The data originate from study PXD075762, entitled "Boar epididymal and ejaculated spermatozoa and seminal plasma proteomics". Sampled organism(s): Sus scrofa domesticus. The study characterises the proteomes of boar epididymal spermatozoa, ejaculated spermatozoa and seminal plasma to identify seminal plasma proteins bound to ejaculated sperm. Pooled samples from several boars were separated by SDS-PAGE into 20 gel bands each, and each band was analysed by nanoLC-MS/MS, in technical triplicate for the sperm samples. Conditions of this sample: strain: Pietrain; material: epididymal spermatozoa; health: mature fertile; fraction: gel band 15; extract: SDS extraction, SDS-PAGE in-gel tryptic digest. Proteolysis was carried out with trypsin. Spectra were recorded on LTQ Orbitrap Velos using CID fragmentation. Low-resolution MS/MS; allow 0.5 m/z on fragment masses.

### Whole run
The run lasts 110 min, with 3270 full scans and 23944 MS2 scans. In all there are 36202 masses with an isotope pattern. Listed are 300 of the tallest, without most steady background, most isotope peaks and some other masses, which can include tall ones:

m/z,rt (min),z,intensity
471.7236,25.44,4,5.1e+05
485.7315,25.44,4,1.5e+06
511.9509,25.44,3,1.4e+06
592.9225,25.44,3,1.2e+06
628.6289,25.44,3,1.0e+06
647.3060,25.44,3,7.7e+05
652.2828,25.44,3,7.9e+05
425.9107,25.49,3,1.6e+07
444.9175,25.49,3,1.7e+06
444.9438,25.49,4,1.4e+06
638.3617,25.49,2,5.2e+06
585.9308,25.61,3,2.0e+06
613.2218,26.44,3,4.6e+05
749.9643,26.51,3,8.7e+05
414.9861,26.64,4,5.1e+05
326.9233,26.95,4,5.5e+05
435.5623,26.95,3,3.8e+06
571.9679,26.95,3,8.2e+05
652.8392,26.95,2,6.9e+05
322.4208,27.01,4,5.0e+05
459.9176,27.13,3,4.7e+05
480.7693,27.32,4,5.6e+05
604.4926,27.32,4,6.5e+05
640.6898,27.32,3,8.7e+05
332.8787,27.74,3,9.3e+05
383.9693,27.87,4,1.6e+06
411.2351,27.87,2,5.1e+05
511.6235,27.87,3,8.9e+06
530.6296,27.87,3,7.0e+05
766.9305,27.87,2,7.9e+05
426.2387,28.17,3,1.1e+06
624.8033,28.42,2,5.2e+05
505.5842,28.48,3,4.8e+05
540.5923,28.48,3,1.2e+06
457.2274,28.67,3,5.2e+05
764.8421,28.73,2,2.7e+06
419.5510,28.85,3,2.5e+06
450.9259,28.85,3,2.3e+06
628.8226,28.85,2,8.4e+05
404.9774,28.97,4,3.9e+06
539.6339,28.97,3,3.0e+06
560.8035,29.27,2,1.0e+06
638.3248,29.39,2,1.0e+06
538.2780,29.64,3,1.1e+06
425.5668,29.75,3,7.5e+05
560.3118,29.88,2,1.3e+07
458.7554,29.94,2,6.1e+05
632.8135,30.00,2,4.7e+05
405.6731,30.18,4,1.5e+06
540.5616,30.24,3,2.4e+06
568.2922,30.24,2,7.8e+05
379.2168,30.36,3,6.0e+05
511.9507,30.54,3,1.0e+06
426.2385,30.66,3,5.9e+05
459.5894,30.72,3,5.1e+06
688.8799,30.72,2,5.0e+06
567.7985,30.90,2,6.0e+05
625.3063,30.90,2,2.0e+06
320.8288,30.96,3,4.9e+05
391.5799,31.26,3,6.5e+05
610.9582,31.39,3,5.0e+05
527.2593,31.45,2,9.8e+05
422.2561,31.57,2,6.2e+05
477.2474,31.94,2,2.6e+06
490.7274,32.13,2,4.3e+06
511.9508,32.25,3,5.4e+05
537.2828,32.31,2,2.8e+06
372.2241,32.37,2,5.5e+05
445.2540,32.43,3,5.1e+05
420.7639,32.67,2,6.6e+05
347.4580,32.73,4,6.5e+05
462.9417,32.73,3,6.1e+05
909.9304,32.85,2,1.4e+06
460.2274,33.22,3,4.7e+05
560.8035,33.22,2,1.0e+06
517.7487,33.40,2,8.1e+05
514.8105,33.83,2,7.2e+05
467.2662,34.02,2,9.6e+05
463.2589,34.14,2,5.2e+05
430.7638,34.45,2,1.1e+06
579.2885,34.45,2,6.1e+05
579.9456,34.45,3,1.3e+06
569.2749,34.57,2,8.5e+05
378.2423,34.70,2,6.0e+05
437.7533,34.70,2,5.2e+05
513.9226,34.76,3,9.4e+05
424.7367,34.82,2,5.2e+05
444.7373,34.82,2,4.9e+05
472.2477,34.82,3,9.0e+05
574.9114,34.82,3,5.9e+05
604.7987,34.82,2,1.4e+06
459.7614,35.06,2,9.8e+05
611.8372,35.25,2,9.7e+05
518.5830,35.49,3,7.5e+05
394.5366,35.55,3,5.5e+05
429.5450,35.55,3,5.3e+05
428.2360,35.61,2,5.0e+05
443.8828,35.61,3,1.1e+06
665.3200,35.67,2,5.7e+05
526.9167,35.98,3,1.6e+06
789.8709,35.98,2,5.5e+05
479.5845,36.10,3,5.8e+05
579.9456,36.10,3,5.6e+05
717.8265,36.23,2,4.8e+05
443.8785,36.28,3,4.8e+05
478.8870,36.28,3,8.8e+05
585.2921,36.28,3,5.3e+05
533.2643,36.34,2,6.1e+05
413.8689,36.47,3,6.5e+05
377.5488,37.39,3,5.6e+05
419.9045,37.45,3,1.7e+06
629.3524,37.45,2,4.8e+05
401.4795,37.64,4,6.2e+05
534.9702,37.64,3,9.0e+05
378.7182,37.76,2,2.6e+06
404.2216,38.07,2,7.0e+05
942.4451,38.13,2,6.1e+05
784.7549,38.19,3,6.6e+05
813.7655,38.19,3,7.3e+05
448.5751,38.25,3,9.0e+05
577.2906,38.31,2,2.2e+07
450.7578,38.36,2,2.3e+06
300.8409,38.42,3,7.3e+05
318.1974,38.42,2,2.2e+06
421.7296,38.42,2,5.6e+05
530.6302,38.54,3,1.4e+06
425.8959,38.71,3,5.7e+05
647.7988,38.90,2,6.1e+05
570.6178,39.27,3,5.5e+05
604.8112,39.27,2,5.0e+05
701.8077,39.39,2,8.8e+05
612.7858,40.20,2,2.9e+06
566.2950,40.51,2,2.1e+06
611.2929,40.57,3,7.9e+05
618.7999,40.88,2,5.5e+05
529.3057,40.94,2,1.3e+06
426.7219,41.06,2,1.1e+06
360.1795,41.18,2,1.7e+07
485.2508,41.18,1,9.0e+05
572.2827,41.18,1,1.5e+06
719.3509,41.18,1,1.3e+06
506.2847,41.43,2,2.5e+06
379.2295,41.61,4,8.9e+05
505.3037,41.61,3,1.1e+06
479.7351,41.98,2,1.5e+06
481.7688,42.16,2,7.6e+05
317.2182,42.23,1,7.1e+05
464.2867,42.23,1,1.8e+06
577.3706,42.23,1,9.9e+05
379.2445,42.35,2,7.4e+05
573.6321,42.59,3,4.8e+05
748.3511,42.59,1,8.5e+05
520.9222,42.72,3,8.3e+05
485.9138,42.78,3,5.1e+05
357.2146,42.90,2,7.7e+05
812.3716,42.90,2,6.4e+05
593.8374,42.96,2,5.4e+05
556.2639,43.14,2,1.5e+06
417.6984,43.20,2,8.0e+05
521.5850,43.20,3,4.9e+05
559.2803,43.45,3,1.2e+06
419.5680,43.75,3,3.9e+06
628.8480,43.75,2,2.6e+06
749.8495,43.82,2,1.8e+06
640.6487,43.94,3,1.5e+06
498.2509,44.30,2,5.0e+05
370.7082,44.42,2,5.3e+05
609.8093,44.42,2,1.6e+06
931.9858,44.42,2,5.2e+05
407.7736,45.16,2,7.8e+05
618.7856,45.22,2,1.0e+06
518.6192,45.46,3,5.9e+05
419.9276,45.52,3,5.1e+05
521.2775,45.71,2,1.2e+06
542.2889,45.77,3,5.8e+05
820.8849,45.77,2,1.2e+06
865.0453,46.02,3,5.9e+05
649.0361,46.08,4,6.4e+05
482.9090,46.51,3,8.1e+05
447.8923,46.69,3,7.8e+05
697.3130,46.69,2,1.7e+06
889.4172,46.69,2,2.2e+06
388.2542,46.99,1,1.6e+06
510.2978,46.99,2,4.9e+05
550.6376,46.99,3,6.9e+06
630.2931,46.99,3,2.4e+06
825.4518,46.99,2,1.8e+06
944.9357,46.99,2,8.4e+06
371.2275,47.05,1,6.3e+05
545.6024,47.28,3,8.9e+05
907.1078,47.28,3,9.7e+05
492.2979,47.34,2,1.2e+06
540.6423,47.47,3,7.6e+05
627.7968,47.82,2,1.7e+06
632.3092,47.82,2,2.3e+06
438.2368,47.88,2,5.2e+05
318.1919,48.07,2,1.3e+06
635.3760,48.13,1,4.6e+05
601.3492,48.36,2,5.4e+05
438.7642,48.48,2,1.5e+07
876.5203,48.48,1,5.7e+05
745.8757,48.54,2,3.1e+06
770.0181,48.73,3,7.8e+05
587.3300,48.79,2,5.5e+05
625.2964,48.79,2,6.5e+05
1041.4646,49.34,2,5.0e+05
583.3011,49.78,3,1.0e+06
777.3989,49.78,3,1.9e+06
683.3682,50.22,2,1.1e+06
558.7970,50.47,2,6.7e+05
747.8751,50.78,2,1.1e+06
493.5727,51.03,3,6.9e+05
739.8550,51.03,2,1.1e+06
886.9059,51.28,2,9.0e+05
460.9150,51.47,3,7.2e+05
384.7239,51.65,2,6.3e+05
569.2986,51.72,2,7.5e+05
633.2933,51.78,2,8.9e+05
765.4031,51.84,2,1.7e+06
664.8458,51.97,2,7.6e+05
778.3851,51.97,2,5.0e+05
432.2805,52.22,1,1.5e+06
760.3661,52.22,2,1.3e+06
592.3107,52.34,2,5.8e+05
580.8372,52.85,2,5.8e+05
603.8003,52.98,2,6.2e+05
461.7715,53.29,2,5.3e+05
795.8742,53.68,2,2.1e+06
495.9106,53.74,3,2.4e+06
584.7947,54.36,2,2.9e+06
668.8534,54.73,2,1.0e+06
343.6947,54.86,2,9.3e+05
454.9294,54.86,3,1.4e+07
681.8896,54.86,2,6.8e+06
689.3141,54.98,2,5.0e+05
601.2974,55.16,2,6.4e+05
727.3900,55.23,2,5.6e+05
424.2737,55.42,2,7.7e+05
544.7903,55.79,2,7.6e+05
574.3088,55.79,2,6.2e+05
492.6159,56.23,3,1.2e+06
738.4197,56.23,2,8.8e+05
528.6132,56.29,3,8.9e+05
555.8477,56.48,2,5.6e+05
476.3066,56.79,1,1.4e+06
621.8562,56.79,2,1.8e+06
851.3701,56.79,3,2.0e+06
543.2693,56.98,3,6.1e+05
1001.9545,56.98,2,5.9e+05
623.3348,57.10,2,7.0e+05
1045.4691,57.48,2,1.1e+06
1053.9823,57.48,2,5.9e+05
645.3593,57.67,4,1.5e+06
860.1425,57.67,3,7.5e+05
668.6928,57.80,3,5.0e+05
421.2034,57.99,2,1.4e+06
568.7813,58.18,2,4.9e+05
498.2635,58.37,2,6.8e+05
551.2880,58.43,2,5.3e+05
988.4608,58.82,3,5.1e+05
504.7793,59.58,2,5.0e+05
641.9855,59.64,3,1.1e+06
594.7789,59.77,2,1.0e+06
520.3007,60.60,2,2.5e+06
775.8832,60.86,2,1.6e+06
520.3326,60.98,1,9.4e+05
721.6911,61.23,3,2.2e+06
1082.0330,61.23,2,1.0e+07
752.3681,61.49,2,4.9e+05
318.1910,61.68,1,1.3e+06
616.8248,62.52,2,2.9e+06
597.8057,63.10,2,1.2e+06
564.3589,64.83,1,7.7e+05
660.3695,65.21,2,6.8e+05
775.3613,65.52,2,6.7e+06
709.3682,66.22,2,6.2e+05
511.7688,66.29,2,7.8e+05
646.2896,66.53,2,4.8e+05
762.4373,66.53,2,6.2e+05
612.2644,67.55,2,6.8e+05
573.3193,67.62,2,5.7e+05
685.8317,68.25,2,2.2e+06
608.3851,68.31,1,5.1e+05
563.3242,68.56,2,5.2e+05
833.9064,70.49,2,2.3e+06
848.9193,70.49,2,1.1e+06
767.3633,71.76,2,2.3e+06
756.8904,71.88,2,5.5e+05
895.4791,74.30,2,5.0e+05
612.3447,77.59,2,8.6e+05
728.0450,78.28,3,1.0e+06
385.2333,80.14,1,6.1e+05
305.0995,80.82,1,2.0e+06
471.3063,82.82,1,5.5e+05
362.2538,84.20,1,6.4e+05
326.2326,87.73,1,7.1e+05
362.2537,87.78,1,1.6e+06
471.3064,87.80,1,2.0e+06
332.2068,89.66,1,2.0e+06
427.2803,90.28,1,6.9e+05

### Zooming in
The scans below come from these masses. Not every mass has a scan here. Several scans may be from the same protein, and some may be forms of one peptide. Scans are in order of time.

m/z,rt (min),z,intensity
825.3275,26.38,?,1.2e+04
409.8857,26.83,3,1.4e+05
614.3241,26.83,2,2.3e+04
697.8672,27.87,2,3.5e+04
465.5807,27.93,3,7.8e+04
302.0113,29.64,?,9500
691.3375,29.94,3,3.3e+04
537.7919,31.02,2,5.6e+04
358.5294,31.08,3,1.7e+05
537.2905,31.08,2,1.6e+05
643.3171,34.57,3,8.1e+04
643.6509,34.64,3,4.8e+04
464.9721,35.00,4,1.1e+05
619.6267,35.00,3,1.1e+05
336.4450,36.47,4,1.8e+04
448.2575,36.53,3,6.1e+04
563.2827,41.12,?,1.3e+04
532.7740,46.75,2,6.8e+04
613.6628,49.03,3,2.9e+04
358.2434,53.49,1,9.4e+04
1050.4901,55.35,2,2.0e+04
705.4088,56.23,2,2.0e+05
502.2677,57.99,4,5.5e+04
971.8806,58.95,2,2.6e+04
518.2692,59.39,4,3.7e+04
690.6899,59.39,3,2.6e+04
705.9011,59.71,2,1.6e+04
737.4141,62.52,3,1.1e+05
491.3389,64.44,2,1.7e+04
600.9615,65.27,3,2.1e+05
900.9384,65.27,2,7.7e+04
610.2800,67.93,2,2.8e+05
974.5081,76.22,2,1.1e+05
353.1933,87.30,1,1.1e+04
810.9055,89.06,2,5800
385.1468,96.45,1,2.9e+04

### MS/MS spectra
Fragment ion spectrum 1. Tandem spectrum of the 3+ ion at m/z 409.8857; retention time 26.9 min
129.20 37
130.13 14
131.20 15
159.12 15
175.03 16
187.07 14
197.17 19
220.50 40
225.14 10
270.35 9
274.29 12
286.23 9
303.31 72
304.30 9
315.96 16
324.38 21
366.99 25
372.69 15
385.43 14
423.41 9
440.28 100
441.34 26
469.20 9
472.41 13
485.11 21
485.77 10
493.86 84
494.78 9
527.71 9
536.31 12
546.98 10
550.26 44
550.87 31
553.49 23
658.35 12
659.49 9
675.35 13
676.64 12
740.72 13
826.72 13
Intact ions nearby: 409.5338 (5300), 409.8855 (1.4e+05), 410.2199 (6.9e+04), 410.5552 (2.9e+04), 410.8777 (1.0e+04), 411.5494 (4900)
Ions assigned:
y1 +R	175.03
y2 +Q	303.31
y3 +H	440.28
y4 +L	553.49
y7++ +C(+57.02)SW	493.86
y8++ +L	550.26
b5	675.35
b8++ +LHQ	527.71
y2-NH3	286.23
b2-NH3	225.14
Imm-W	159.12
y3 M+1	441.34
Rank 1: KLC(+57.02)SWLHQR
Certainty: confident
From: Uncharacterized protein (A0A480GN19)

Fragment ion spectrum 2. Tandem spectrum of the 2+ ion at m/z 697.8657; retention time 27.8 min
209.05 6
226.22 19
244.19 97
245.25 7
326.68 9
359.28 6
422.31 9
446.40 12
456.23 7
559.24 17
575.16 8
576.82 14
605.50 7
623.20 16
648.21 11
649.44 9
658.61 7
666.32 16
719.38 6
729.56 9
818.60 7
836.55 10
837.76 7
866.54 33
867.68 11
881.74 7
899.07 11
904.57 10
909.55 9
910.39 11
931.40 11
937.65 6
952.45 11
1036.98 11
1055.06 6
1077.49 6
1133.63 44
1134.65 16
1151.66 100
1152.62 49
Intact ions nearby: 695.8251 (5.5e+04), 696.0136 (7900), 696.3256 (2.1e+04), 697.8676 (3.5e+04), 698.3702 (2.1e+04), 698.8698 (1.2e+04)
Ions assigned:
y2 +PK	244.19
y3 +D	359.28
y4 +S	446.40
y5 +L	559.24
y6 +V	658.61
y7 +A	729.56
y8 +H	866.54
y9 +A	937.65
y11 +NT	1152.62
b6	666.32
b8 +AV	836.55
b11 +LSD	1151.66
y2-H2O	226.22
b6-H2O	648.21
b7-H2O	719.38
b8-H2O	818.60
b9-H2O	931.40
b11-H2O	1133.63
y8 M+1	867.68
Rank 1: EINTAHAVLSDPK
Certainty: confident
From: J domain-containing protein (A0A4X1TL68)

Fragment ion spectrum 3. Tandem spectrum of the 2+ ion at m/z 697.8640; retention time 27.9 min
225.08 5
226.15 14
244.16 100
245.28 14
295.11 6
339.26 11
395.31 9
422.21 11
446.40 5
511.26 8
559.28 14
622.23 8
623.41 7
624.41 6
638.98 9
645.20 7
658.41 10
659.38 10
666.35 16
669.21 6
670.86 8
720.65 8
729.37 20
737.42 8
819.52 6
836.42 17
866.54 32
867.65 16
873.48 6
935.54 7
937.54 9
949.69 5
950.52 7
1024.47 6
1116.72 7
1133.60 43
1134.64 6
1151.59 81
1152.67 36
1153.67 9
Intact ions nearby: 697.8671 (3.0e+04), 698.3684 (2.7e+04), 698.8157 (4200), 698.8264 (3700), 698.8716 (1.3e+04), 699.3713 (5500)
The same precursor as scan 2 and at about the same time. Recurring here: that scan's y2, y4, y5, y6, y7, y8, y9 and y11.
Ions assigned:
y2 +PK	244.16
y4 +SD	446.40
y5 +L	559.28
y6 +V	658.41
y7 +A	729.37
y8 +H	866.54
y9 +A	937.54
y11 +NT	1152.67
b6	666.35
b7 +A	737.42
b8 +V	836.42
b9 +L	949.69
b11 +SD	1151.59
y2-H2O	226.15
b2-H2O	225.08
b3-H2O	339.26
b5-H2O	511.26
b8-NH3	819.52
b11-H2O	1133.60
y8 M+1	867.65
y11 M+1	1153.67
Rank 1: EINTAHAVLSDPK
Certainty: confident
From: J domain-containing protein (A0A4X1TL68)

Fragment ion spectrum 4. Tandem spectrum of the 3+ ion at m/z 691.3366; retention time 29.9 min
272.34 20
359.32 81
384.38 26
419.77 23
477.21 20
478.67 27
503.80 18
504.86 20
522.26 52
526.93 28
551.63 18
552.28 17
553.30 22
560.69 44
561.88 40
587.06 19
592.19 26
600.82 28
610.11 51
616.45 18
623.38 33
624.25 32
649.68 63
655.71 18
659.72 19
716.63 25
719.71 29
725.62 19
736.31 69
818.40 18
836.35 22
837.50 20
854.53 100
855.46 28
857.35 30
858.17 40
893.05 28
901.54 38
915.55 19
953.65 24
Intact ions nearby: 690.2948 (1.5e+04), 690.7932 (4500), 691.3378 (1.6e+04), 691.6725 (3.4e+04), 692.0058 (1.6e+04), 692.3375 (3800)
Ions assigned:
y2 +PR	272.34
y3 +S	359.32
y4 +Y	522.26
y5 +T	623.38
y7 +C(+57.02)A	854.53
y8 +V	953.65
b8	736.31
b12++	560.69
b13++ +V	610.11
b15++ +C(+57.02)A	725.62
b17++ +TY	857.35
b15-H2O++	716.63
y7 M+1	855.46
Rank 1: LHTQAGGAPTGQVC(+57.02)ATYSPR
Certainty: probable
From: Chromosome 16 open reading frame 82 (C16orf82, A0A8W4FQC6)

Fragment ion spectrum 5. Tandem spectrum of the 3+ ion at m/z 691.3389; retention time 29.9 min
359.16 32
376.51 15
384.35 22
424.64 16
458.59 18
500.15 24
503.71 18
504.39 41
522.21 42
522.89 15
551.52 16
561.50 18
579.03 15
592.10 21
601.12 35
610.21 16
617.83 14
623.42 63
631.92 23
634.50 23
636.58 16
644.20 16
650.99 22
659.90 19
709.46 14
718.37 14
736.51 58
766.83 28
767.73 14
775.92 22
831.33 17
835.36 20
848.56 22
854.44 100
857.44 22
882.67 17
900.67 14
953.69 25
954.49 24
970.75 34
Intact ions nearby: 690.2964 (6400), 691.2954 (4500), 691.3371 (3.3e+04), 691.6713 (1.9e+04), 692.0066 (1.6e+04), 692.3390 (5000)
The same precursor as scan 4 and at about the same time. Shared peaks include scan 4's b8, b13++, b17++, y3, y4, y5, y7 and y8.
Ions assigned:
y3 +SPR	359.16
y4 +Y	522.21
y5 +T	623.42
y7 +C(+57.02)A	854.44
y8 +V	953.69
b8	736.51
b13++	610.21
b16++ +C(+57.02)AT	775.92
b17++ +Y	857.44
b8-H2O	718.37
b13-H2O++	601.12
b17-H2O++	848.56
b5 or b12-H2O++	551.52
Rank 1: LHTQAGGAPTGQVC(+57.02)ATYSPR
Certainty: probable
From: Chromosome 16 open reading frame 82 (C16orf82, A0A8W4FQC6)

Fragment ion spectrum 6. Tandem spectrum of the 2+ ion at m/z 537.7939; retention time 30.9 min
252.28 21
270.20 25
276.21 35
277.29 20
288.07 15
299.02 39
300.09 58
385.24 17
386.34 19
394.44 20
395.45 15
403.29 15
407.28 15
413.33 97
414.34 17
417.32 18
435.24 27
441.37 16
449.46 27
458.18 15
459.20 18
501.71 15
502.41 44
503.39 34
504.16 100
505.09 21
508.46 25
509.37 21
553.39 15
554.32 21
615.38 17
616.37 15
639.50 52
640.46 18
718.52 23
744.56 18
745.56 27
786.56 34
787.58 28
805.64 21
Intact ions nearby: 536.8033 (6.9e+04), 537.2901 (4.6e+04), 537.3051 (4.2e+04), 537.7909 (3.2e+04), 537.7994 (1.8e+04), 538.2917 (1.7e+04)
Ions assigned:
y2 +TR	276.21
y3 +H	413.33
y5 +IL	639.50
y6 +F	786.56
b3 +ASE	288.07
b4 +F	435.24
b3-H2O	270.20
b4-H2O	417.32
a4	407.28
y3 M+1	414.34
y5 M+1	640.46
Rank 1: ASEFILHTR as its M+1 isotope
Certainty: confident
From: 1-phosphatidylinositol 4,5-bisphosphate phosphodiesterase zeta-1 (PLCZ, Q7YRU3)

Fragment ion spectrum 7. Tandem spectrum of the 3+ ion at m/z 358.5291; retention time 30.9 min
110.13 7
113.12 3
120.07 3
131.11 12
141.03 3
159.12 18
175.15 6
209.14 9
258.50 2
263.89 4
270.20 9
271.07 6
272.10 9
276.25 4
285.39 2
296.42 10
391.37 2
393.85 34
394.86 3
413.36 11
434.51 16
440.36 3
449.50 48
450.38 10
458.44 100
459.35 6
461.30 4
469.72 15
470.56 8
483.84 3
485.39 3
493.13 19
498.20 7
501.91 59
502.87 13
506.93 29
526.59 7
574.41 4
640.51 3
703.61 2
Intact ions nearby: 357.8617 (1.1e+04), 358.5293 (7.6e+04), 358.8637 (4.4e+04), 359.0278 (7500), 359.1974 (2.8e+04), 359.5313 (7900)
Ions assigned:
y1 +R	175.15
y2 +T	276.25
y3 +H	413.36
y4++ +L	263.89
y6++ +FI	393.85
y7++ +E	458.44
y8++ +S	501.91
b2 +AS	159.12
y7-H2O++	449.50
y8-H2O++	493.13
b3-H2O	270.20
b4-H2O++	209.14
a2	131.11
Imm-H	110.13
Imm-F	120.07
Rank 1: ASEFILHTR
Certainty: confident
From: 1-phosphatidylinositol 4,5-bisphosphate phosphodiesterase zeta-1 (PLCZ, Q7YRU3)

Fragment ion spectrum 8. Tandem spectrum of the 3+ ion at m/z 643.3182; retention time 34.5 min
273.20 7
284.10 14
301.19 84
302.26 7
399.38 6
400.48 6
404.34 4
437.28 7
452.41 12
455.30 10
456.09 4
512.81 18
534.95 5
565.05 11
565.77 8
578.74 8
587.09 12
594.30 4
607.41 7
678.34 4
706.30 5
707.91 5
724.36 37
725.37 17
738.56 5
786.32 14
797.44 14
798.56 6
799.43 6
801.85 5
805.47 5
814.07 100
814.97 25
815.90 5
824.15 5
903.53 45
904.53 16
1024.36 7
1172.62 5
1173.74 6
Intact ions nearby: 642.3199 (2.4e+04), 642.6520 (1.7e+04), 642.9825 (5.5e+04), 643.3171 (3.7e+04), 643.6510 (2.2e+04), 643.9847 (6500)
Ions assigned:
y5	607.41
y6 +A	678.34
y8 +PQ	903.53
y8++	452.41
y11 +PGD	1172.62
y11++	587.09
y13++ +KN	707.91
y15++ +PD	814.07
b2 +YH	301.19
b8++	455.30
b9 +D	1024.36
b9++	512.81
b2-NH3	284.10
a2	273.20
y8 M+1	904.53
Rank 1: YHPDKNPGDPQAAEIFK as its M+1 isotope
Certainty: probable
From: J domain-containing protein (A0A4X1TL68)

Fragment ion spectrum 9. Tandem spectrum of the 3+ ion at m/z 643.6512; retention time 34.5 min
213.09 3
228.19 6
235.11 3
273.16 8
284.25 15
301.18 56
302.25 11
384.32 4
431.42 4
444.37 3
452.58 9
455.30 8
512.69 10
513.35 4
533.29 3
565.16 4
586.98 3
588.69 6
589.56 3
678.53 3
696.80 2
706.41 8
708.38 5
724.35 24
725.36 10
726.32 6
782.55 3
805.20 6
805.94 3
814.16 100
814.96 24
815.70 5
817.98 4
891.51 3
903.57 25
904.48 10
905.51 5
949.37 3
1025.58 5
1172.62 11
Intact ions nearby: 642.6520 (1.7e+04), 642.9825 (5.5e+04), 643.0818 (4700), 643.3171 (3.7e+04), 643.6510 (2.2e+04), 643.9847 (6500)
Ions assigned:
y6	678.53
y8 +PQ	903.57
y8++	452.58
y11 +PGD	1172.62
y11++	586.98
y15++	814.16
b2 +YH	301.18
b4 +PD	513.35
b8++	455.30
b9++ +D	512.69
a2	273.16
y8 M+1	904.48
Rank 1: YHPDKNPGDPQAAEIFK as its M+2 isotope
Certainty: possible
Alternative assignments: YHPDKN(+0.98)PGDPQAAEIFK as its M+1 isotope (possible); YHPDKNPGDPQ(+0.98)AAEIFK as its M+1 isotope (unlikely)
Deamidation and a 13C precursor both add about 1 Da.
From: J domain-containing protein (A0A4X1TL68)

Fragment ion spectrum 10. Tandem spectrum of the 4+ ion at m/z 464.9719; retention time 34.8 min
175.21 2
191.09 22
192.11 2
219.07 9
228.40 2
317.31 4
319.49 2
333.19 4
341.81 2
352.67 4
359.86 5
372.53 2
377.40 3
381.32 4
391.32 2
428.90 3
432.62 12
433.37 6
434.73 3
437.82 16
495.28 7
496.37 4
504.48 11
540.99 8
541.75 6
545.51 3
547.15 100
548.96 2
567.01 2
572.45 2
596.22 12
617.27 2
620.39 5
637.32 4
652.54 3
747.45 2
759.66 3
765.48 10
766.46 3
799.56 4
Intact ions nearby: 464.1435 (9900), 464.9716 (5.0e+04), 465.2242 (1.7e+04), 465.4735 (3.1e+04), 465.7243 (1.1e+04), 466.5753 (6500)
Ions assigned:
y1 +R	175.21
y3 +SA	333.19
y8++	437.82
y9++ +D	495.28
y11++ +YS	620.39
y13+++ +DR	504.48
y14+++ +Q	547.15
y15+++ +F	596.22
b2 +AF	219.07
b7++	434.73
b9++ +DL	548.96
a2	191.09
Rank 1: AFQDRYSDLGAHYSAR
Certainty: confident
From: NADH dehydrogenase [ubiquinone] 1 beta subcomplex subunit 10 (A0A8D0R7A9)

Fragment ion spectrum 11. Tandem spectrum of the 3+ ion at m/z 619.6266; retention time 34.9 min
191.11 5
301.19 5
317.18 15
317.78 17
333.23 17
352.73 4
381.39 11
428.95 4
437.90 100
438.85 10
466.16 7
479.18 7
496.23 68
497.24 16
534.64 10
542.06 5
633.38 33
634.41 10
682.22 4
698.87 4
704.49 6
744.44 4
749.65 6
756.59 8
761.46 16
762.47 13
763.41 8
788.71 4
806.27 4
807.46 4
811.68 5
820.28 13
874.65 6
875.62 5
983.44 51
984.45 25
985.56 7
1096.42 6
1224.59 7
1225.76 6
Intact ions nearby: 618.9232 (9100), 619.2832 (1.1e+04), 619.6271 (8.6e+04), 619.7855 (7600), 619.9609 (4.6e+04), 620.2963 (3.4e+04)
Ions assigned:
y3 +SAR	333.23
y4 +Y	496.23
y5 +H	633.38
y5++	317.18
y6 +A	704.49
y6++	352.73
y7 +G	761.46
y7++	381.39
y8++ +L	437.90
y14++	820.28
b8	983.44
b9 +L	1096.42
b11 +GA	1224.59
b14++ +HYS	806.27
y4-NH3	479.18
y7-NH3	744.44
y8-H2O++	428.95
a2	191.11
y4 M+1	497.24
y5 M+1	634.41
b8 M+1	984.45
b11 M+1	1225.76
Rank 1: AFQDRYSDLGAHYSAR
Certainty: confident
From: NADH dehydrogenase [ubiquinone] 1 beta subcomplex subunit 10 (A0A8D0R7A9)

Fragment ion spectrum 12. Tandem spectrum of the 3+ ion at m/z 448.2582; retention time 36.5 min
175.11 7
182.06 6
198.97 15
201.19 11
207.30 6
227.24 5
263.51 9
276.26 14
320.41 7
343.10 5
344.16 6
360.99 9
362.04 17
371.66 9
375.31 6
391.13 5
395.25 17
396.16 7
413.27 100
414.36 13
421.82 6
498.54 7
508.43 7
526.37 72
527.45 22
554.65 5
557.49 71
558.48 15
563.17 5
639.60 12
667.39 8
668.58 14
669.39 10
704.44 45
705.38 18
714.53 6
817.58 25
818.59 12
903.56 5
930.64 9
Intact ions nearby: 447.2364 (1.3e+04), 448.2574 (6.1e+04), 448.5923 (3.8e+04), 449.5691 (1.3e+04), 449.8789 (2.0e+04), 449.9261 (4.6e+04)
Compared with scan 7, this peptide measures about 269.19 Da heavier. Recurring here: scan 7's y1, y2 and y3.
Ions assigned:
y1 +R	175.11
y2 +T	276.26
y3 +H	413.27
y3++	207.30
y4 +L	526.37
y5 +I	639.60
y5++	320.41
b5	557.49
b6 +F	704.44
b7 +I	817.58
b8 +L	930.64
y3-H2O	395.25
y4-H2O	508.43
y3 M+1	414.36
y4 M+1	527.45
b5 M+1	558.48
b6 M+1	705.38
b7 M+1	818.59
Rank 1: LRASEFILHTR
Certainty: confident
From: 1-phosphatidylinositol 4,5-bisphosphate phosphodiesterase zeta-1 (PLCZ, Q7YRU3)

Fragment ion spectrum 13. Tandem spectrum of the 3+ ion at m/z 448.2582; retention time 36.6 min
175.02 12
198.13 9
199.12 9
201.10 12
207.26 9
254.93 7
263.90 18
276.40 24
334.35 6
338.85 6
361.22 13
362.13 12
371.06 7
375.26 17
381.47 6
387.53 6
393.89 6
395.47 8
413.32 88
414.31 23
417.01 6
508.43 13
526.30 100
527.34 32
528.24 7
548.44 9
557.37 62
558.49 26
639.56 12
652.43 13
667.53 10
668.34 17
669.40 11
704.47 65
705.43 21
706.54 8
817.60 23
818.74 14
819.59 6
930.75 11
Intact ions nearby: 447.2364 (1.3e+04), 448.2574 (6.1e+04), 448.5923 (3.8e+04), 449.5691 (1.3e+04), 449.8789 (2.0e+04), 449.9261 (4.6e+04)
Same precursor as scan 12 and at about the same time. Recurring here: that scan's b7, b8, y1, y2, y3, y3++, y4 and y5.
Ions assigned:
y1 +R	175.02
y2 +T	276.40
y3 +H	413.32
y3++	207.26
y4 +L	526.30
y4++	263.90
y5 +I	639.56
y6++ +F	393.89
b5	557.37
b6 +F	704.47
b7 +I	817.60
b8 +L	930.75
y3-H2O	395.47
y4-H2O	508.43
y3 M+1	414.31
y4 M+1	527.34
b5 M+1	558.49
b6 M+1	705.43
b7 M+1	818.74
Rank 1: LRASEFILHTR
Certainty: confident
From: 1-phosphatidylinositol 4,5-bisphosphate phosphodiesterase zeta-1 (PLCZ, Q7YRU3)

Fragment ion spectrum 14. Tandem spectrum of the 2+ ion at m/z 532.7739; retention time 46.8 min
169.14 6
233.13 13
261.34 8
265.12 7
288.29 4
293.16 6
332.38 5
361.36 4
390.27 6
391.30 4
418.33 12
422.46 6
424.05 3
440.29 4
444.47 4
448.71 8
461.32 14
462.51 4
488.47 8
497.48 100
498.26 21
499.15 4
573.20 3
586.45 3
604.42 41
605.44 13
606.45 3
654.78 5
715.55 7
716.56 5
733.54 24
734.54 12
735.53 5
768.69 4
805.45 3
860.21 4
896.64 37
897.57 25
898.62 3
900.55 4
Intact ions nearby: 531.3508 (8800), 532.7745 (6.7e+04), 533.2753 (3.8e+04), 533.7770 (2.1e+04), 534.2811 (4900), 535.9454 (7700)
Ions assigned:
y3 +TLK	361.36
y4 +G	418.33
y5 +W	604.42
y6 +E	733.54
y7 +Y	896.64
y8++ +P	497.48
b2 +AP	169.14
b3 +Y	332.38
b4 +E	461.32
b7 +WGT	805.45
y5-H2O	586.45
y6-H2O	715.55
y8-H2O++	488.47
b8-H2O	900.55
b4 M+1	462.51
y5 M+1	605.44
y6 M+1	734.54
y7 M+1	897.57
Rank 1: APYEWGTLK
Certainty: confident
From: folate gamma-glutamyl hydrolase (GGH, A0A8D1S6A7)

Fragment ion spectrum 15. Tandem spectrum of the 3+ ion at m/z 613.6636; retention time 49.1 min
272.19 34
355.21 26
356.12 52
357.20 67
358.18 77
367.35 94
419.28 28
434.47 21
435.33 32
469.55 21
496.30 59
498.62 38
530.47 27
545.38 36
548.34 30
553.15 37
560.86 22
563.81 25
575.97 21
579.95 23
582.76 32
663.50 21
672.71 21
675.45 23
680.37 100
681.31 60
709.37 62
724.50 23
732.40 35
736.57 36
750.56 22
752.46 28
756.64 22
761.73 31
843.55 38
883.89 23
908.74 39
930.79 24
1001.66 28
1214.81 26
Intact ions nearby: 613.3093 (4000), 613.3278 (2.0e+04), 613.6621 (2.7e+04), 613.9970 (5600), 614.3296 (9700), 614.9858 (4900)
Ions assigned:
y3 +YGK	367.35
y4 +E	496.30
y6 +AL	680.37
y7 +Y	843.55
y8 +S	930.79
y9 +A	1001.66
b8	750.56
b9++ +S	419.28
b10 +A	908.74
b11++ +S	498.62
b12++ +Y	579.95
b15++ +ALE	736.57
b5-H2O	435.33
Rank 1: GKLPGPTVSASYALEYGK as its M+1 isotope
Certainty: probable
From: Adenine phosphoribosyltransferase (A0A480TYG6)

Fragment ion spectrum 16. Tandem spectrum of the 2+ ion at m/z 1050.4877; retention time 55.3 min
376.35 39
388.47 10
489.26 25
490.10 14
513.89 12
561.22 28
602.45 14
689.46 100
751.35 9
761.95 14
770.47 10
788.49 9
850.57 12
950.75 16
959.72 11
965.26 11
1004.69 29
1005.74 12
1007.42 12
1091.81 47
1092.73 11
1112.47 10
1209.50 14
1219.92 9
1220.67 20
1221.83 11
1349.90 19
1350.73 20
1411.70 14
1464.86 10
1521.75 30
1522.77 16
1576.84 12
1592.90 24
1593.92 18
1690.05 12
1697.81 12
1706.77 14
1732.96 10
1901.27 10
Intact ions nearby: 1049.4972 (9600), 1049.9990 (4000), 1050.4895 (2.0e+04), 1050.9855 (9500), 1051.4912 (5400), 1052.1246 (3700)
Ions assigned:
y4	376.35
y5 +L	489.26
y6 +L	602.45
y7 +S	689.46
y8 +V	788.49
y10 +SE	1004.69
y11 +S	1091.81
y12 +E	1220.67
y13 +E	1349.90
y14 +D	1464.86
y15 +G	1521.75
y16 +A	1592.90
y19++ +SGY	950.75
b8	751.35
b14	1411.70
y8-H2O	770.47
b6-H2O	561.22
b17-H2O	1706.77
y10 M+1	1005.74
y11 M+1	1092.73
y12 M+1	1221.83
y13 M+1	1350.73
y15 M+1	1522.77
y16 M+1	1593.92
Rank 1: LSSGYAGDEESSEVSLLGSGR
Certainty: confident
From: Chromosome 16 open reading frame 82 (C16orf82, A0A8W4FQC6)

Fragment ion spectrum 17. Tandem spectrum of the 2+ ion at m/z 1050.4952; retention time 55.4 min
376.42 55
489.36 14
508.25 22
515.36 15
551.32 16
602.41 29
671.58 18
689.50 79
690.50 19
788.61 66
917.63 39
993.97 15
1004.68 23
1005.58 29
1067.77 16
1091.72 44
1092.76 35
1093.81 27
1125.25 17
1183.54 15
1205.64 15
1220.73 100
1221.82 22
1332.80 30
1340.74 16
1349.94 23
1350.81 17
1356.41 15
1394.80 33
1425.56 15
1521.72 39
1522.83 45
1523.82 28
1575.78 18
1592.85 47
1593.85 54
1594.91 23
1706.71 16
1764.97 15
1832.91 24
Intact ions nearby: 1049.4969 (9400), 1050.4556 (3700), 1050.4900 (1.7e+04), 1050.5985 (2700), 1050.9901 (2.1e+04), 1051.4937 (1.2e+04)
The same precursor as scan 16 and at about the same time. Shared peaks include that scan's y7, y8, y10, y11, y12, y13, y15 and y16.
Ions assigned:
y4	376.42
y5 +L	489.36
y6 +L	602.41
y7 +S	689.50
y8 +V	788.61
y9 +E	917.63
y10 +S	1004.68
y11 +S	1091.72
y12 +E	1220.73
y13 +E	1349.94
y15 +GD	1521.72
y16 +A	1592.85
y20++	993.97
b5	508.25
b12	1183.54
y7-H2O	671.58
y16-NH3	1575.78
b16-H2O	1593.85
a6	551.32
y7 M+1	690.50
y11 M+1	1092.76
y12 M+1	1221.82
y13 M+1	1350.81
y15 M+1	1522.83
b16-H2O M+1	1594.91
Rank 1: LSSGYAGDEESSEVSLLGSGR
Certainty: confident
From: Chromosome 16 open reading frame 82 (C16orf82, A0A8W4FQC6)

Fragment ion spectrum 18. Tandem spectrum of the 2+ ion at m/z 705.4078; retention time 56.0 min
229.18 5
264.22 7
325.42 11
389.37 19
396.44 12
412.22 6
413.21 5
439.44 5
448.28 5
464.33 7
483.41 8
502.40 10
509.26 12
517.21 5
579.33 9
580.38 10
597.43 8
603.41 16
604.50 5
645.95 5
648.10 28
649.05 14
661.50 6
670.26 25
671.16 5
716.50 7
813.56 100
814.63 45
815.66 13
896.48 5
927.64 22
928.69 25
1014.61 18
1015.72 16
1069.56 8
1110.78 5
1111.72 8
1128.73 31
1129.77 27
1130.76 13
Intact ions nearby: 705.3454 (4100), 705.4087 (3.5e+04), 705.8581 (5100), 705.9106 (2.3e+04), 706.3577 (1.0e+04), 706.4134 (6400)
Ions assigned:
y3 +TIR	389.37
y4 +L	502.40
y5 +T	603.41
y6 +I	716.50
y7 +P	813.56
y8 +N	927.64
y8++	464.33
y9 +S	1014.61
y10 +N	1128.73
y12++ +PI	670.26
b4	396.44
b5 +S	483.41
b6 +N	597.43
y10-H2O	1110.78
y10-NH3	1111.72
b3-H2O	264.22
b6-H2O	579.33
b6-NH3	580.38
y5 M+1	604.50
y7 M+1	814.63
y10 M+1	1129.77
Rank 1: APINSNPITLTIR
Certainty: confident
From: 1-phosphatidylinositol 4,5-bisphosphate phosphodiesterase zeta-1 (PLCZ, Q7YRU3)

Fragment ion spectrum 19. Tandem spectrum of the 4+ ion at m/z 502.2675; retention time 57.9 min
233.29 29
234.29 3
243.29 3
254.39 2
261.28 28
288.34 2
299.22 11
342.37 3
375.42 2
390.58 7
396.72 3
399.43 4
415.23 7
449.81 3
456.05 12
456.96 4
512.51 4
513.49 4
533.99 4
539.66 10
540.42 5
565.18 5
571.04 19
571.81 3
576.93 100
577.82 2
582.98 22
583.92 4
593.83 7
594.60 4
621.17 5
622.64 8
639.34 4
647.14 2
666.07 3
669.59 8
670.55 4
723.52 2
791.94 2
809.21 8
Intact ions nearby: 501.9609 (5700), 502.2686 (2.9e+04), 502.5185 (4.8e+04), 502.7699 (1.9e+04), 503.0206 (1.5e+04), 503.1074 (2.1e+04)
Ions assigned:
y2 +LR	288.34
y7++	456.05
y8++ +I	512.51
y10++ +GY	622.64
y11++ +S	666.07
y14++ +N(+0.98)GN	809.21
y15+++ +E	582.98
b2 +FL	261.28
y15-H2O+++	576.93
b2-H2O	243.29
a2	233.29
Rank 1: FLEN(+0.98)GNSGYILKPHFLR
Certainty: possible
Alternative assignments: FLENGN(+0.98)SGYILKPHFLR (unlikely)
The site of the modification is ambiguous.
From: 1-phosphatidylinositol 4,5-bisphosphate phosphodiesterase zeta-1 (PLCZ, Q7YRU3)

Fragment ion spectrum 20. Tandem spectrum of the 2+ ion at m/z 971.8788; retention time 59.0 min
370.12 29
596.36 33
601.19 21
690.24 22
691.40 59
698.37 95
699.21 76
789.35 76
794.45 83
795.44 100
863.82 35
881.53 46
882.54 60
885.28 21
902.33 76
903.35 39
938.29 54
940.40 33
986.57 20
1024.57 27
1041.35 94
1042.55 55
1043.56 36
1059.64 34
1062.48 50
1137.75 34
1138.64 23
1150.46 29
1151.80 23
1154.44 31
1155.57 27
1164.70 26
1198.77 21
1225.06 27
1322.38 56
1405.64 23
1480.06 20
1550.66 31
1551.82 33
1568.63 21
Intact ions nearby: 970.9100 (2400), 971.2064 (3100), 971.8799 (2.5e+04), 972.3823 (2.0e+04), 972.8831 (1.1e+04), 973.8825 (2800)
Ions assigned:
y7	794.45
y8 +S	881.53
y9 +C(+57.02)	1041.35
y10 +I	1154.44
b3 +C(+39.99)PE	370.12
b5 +C(+57.02)C(+57.02)	690.24
b6 +V	789.35
b7 +I	902.33
b8 +C(+57.02)	1062.48
y9-NH3	1024.57
b7 M+1	903.35
y10 M+1	1155.57
Rank 1: C(+39.99)PEC(+57.02)C(+57.02)VIC(+57.02)SPGTYNSR
Certainty: possible
From: Zona pellucida-binding protein 1 (ZPBP, Q29108), if the peptide is right

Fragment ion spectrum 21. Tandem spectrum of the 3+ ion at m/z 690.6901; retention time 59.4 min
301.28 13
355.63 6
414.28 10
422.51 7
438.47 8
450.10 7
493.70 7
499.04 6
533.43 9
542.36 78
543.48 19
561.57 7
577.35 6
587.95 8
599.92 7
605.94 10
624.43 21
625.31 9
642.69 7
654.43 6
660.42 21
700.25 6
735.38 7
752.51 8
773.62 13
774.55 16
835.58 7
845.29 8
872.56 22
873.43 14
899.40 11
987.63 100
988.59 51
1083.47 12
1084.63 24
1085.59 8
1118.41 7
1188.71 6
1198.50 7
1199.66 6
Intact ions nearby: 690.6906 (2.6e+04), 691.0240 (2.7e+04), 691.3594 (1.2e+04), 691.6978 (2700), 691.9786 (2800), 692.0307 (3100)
Ions assigned:
y3 +GPK	301.28
y4 +H	438.47
y5 +W	624.43
y6 +Q	752.51
y7 +F	899.40
y8++ +S	493.70
y9++ +P	542.36
y10++ +D	599.92
b5	660.42
b6 +L	773.62
b7 +V	872.56
b8 +D	987.63
b9 +P	1084.63
y6-NH3	735.38
y9-H2O++	533.43
b10-H2O++	577.35
y5 M+1	625.31
b7 M+1	873.43
b8 M+1	988.59
b9 M+1	1085.59
Rank 1: LRNFELVDPSFQWHGPK
Certainty: confident
From: Zona pellucida-binding protein 1 (ZPBP, Q29108)

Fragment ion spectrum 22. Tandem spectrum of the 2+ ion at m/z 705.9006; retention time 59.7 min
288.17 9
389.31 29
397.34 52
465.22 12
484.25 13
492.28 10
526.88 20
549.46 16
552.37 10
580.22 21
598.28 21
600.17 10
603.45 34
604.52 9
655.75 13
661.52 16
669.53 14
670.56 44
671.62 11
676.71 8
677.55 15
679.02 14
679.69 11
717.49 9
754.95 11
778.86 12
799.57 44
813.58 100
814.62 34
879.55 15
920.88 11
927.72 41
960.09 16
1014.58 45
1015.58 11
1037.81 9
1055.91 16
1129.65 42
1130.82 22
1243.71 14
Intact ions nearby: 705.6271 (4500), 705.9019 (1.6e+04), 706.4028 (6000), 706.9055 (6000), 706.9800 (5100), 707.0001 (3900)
Against scan 18, this peptide measures about 0.99 Da heavier. Shared peaks include scan 18's y3, y5, y7, y8, y9 and y12++.
Ions assigned:
y2 +IR	288.17
y3 +T	389.31
y5 +TL	603.45
y7 +PI	813.58
y8 +N	927.72
y9 +S	1014.58
y10 +N(+0.98)	1129.65
y12++ +PI	670.56
b4	397.34
b5 +S	484.25
b6 +N	598.28
y5 M+1	604.52
y7 M+1	814.62
y9 M+1	1015.58
y10 M+1	1130.82
Rank 1: APIN(+0.98)SNPITLTIR
Certainty: confident
From: 1-phosphatidylinositol 4,5-bisphosphate phosphodiesterase zeta-1 (PLCZ, Q7YRU3)

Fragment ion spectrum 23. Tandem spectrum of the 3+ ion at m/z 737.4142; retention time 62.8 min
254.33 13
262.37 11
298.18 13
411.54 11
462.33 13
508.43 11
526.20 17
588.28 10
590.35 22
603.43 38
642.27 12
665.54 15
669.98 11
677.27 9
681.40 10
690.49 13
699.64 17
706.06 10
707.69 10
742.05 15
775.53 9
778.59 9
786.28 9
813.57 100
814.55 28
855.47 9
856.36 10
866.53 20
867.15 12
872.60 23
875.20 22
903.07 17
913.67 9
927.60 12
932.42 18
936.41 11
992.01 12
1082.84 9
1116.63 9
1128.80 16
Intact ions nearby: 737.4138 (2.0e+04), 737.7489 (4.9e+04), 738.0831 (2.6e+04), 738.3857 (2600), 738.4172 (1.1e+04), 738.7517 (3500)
Compared with scan 18, the neutral mass is about 800.42 Da heavier. The peaks in common include scan 18's y5, y7, y8, y10 and y12++.
Ions assigned:
y5	603.43
y7 +PI	813.57
y8 +N	927.60
y10 +NS	1128.80
y12++ +PI	669.98
y16++	875.20
y17++ +N	932.42
b4	462.33
b8	872.60
b12++	642.27
b13++ +N	699.64
b13-H2O++	690.49
y7 M+1	814.55
Rank 1: SIFNPNKAPINSNPITLTIR
Certainty: probable
From: 1-phosphatidylinositol 4,5-bisphosphate phosphodiesterase zeta-1 (PLCZ, Q7YRU3)

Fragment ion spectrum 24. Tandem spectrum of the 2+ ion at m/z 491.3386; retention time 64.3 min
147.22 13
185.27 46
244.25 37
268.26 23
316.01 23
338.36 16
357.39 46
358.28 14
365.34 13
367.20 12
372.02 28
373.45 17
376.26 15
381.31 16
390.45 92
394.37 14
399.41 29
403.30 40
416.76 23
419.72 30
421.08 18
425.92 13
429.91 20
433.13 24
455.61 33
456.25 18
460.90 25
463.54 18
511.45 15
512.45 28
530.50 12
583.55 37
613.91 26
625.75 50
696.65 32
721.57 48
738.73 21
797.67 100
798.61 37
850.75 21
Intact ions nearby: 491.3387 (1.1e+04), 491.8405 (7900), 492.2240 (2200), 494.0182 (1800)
Ions assigned:
y1 +K	147.22
y2 +P	244.25
y3 +L	357.39
y5 +LL	583.55
y6 +L	696.65
y7 +T	797.67
b2 +IA	185.27
b4 +TL	399.41
b5 +L	512.45
b7 +LL	738.73
y8-H2O	850.75
b3-H2O	268.26
b4-H2O	381.31
y3 M+1	358.28
y7 M+1	798.61
Rank 1: IATLLLLPK
Certainty: confident
From: Serpin family A member 1 (SERPINA1, A0A287ALA1)

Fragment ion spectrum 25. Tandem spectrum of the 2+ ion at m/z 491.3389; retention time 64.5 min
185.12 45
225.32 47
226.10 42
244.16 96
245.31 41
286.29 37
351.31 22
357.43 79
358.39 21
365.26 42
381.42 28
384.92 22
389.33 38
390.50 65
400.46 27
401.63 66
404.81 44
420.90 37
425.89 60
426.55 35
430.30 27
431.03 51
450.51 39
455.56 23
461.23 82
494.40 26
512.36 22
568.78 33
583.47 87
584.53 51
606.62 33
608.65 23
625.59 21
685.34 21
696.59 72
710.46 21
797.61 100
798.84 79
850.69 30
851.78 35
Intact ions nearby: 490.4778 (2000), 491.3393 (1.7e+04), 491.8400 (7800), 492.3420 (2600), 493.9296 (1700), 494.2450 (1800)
The same precursor as scan 24 and at about the same time. The peaks in common include that scan's b2, b5, y2, y3, y5, y6 and y7.
Ions assigned:
y2 +PK	244.16
y3 +L	357.43
y5 +LL	583.47
y6 +L	696.59
y7 +T	797.61
b2 +IA	185.12
b3 +T	286.29
b5 +LL	512.36
b6 +L	625.59
b4-H2O	381.42
b5-H2O	494.40
y3 M+1	358.39
Rank 1: IATLLLLPK
Certainty: confident
From: Serpin family A member 1 (SERPINA1, A0A287ALA1)

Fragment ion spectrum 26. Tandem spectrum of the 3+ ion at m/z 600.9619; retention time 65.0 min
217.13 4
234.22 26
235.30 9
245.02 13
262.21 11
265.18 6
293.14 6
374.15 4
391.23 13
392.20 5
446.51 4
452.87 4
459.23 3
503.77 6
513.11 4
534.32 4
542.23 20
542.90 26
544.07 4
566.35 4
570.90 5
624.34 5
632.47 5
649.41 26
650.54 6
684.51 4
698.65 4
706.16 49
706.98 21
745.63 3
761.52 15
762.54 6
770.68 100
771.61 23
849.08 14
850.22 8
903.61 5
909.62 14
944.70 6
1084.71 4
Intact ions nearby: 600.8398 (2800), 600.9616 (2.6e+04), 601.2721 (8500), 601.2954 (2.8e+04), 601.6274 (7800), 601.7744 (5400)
Relative to scan 21, this peptide measures about 269.18 Da lighter. Shared peaks include that scan's y5 and y9++. Shifted by that mass: that scan's b5 to 391.23 (b3 here).
Ions assigned:
y5	624.34
y9++	542.23
y11++ +VD	649.41
y12++ +L	706.16
y13++ +E	770.68
b2 +NF	262.21
b3 +E	391.23
y13-H2O++	761.52
b2-NH3	245.02
b3-NH3	374.15
a2	234.22
b3 M+1	392.20
Rank 1: NFELVDPSFQWHGPK
Certainty: probable
From: Zona pellucida-binding protein 1 (ZPBP, Q29108)

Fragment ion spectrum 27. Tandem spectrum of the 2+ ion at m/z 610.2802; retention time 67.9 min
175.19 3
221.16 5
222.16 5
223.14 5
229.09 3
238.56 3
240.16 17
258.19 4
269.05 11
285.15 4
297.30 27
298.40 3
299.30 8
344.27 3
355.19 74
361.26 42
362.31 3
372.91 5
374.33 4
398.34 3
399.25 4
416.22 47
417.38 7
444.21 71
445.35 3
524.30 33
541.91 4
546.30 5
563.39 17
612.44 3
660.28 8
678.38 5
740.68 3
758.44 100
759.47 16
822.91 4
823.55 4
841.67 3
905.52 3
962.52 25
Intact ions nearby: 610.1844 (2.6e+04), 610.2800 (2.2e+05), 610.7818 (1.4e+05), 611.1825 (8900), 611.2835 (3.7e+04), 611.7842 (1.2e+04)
Ions assigned:
y1 +R	175.19
y2 +W	361.26
y3 +Y	524.30
y5 +FS	758.44
y6 +F	905.52
y7 +G	962.52
b2 +EQ	258.19
y2-NH3	344.27
b2-H2O	240.16
b4-H2O	444.21
b6-H2O	678.38
b3-H2O or y4-H2O++	297.30
y2 M+1	362.31
y5 M+1	759.47
Rank 1: EQGFFSYWR
Certainty: confident
From: ADP/ATP translocase (SLC25A31, F1RRA6)

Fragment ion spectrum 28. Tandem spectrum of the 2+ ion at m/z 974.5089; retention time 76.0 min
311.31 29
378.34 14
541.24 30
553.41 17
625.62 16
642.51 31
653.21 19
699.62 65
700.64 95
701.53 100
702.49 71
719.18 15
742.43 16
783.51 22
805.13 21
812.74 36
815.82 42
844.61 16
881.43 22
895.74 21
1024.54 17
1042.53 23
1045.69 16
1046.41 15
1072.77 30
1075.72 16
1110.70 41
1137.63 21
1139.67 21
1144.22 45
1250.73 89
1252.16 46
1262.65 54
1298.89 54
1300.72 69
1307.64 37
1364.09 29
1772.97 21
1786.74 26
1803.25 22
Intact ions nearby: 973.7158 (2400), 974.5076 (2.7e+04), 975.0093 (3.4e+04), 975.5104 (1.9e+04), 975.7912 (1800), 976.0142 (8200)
Ions assigned: no ion series assigned
Rank 1: no peptide assigned

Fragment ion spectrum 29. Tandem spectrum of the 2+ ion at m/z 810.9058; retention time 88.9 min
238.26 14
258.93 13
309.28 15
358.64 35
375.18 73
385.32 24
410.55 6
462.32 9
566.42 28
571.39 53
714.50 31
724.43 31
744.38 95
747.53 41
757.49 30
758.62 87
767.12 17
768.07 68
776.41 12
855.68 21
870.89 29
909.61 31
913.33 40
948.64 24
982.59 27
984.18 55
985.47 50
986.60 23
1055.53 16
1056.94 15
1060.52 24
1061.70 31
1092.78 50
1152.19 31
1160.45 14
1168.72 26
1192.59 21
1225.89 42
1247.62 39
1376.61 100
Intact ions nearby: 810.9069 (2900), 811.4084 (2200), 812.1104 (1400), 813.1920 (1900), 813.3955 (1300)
Ions assigned:
y3 +EAR	375.18
y4 +S	462.32
y7 +FFV	855.68
y8 +E	984.18
y9 +A	1055.53
y10 +L	1168.72
b5	566.42
b8 +AEF	913.33
b9 +F	1060.52
Rank 1: AAFYLAEFFVSEAR
Certainty: confident
From: folate gamma-glutamyl hydrolase (GGH, A0A8D1S6A7)

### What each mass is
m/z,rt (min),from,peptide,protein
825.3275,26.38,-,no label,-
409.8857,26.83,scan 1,KLC(+57.02)SWLHQR,Uncharacterized protein (A0A480GN19)
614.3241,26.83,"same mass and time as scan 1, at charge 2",KLC(+57.02)SWLHQR,Uncharacterized protein (A0A480GN19)
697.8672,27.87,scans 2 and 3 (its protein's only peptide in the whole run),EINTAHAVLSDPK,J domain-containing protein (A0A4X1TL68) (rests on one peptide)
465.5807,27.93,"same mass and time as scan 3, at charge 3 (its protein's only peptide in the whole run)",EINTAHAVLSDPK,J domain-containing protein (A0A4X1TL68) (rests on one peptide)
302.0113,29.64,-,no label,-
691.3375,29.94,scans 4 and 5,LHTQAGGAPTGQVC(+57.02)ATYSPR,C16orf82
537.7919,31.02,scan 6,ASEFILHTR as its M+1 isotope,PLCZ
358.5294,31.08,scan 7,ASEFILHTR,PLCZ
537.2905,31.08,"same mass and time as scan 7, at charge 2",ASEFILHTR,PLCZ
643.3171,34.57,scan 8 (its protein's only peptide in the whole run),YHPDKNPGDPQAAEIFK as its M+1 isotope,J domain-containing protein (A0A4X1TL68) (rests on one peptide)
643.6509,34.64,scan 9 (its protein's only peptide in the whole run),YHPDKNPGDPQAAEIFK as its M+2 isotope (uncertain),J domain-containing protein (A0A4X1TL68) (rests on one peptide)
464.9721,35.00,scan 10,AFQDRYSDLGAHYSAR,NADH dehydrogenase [ubiquinone] 1 beta subcomplex subunit 10 (A0A8D0R7A9)
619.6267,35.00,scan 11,AFQDRYSDLGAHYSAR,NADH dehydrogenase [ubiquinone] 1 beta subcomplex subunit 10 (A0A8D0R7A9)
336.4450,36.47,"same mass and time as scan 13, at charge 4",LRASEFILHTR,PLCZ
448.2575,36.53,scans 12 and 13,LRASEFILHTR,PLCZ
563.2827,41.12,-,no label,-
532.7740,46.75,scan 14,APYEWGTLK,GGH
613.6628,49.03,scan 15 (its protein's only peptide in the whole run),GKLPGPTVSASYALEYGK as its M+1 isotope,Adenine phosphoribosyltransferase (A0A480TYG6) (rests on one peptide)
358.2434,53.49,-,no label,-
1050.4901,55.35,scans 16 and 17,LSSGYAGDEESSEVSLLGSGR,C16orf82
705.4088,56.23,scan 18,APINSNPITLTIR,PLCZ
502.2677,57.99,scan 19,FLEN(+0.98)GNSGYILKPHFLR (site uncertain),PLCZ
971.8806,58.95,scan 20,C(+39.99)PEC(+57.02)C(+57.02)VIC(+57.02)SPGTYNSR (only a guess),"ZPBP, if the peptide is right"
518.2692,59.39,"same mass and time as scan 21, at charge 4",LRNFELVDPSFQWHGPK,ZPBP
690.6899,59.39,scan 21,LRNFELVDPSFQWHGPK,ZPBP
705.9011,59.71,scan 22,APIN(+0.98)SNPITLTIR,PLCZ
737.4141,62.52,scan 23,SIFNPNKAPINSNPITLTIR,PLCZ
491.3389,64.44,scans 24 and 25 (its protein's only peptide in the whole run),IATLLLLPK,SERPINA1 (rests on one peptide)
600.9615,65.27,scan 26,NFELVDPSFQWHGPK,ZPBP
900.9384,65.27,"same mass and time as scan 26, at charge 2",NFELVDPSFQWHGPK,ZPBP
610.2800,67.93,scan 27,EQGFFSYWR,SLC25A31
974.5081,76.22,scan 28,no label,-
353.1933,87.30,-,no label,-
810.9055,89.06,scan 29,AAFYLAEFFVSEAR,GGH
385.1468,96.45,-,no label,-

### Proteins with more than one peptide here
- Scans 2, 3, 8 and 9: 2 peptides of J domain-containing protein (A0A4X1TL68). These scans cover residues 63-92 of its 185 residues.
- Scans 4, 5, 16 and 17: 2 peptides of Chromosome 16 open reading frame 82 (C16orf82, A0A8W4FQC6). These scans cover residues 89-109 and 117-136 of its 156 residues.
- Scans 6, 7, 12, 13, 18, 19, 22 and 23: 5 peptides of 1-phosphatidylinositol 4,5-bisphosphate phosphodiesterase zeta-1 (PLCZ, Q7YRU3). These scans cover residues 416-426, 475-491 and 495-514 of its 636 residues.
- Scans 14 and 29: 2 peptides of folate gamma-glutamyl hydrolase (GGH, A0A8D1S6A7). These scans cover residues 283-291 and 302-315 of its 353 residues.
- Scans 21 and 26: 2 peptides of Zona pellucida-binding protein 1 (ZPBP, Q29108). These scans cover residues 90-106 of its 350 residues. Scan 20 may belong here too.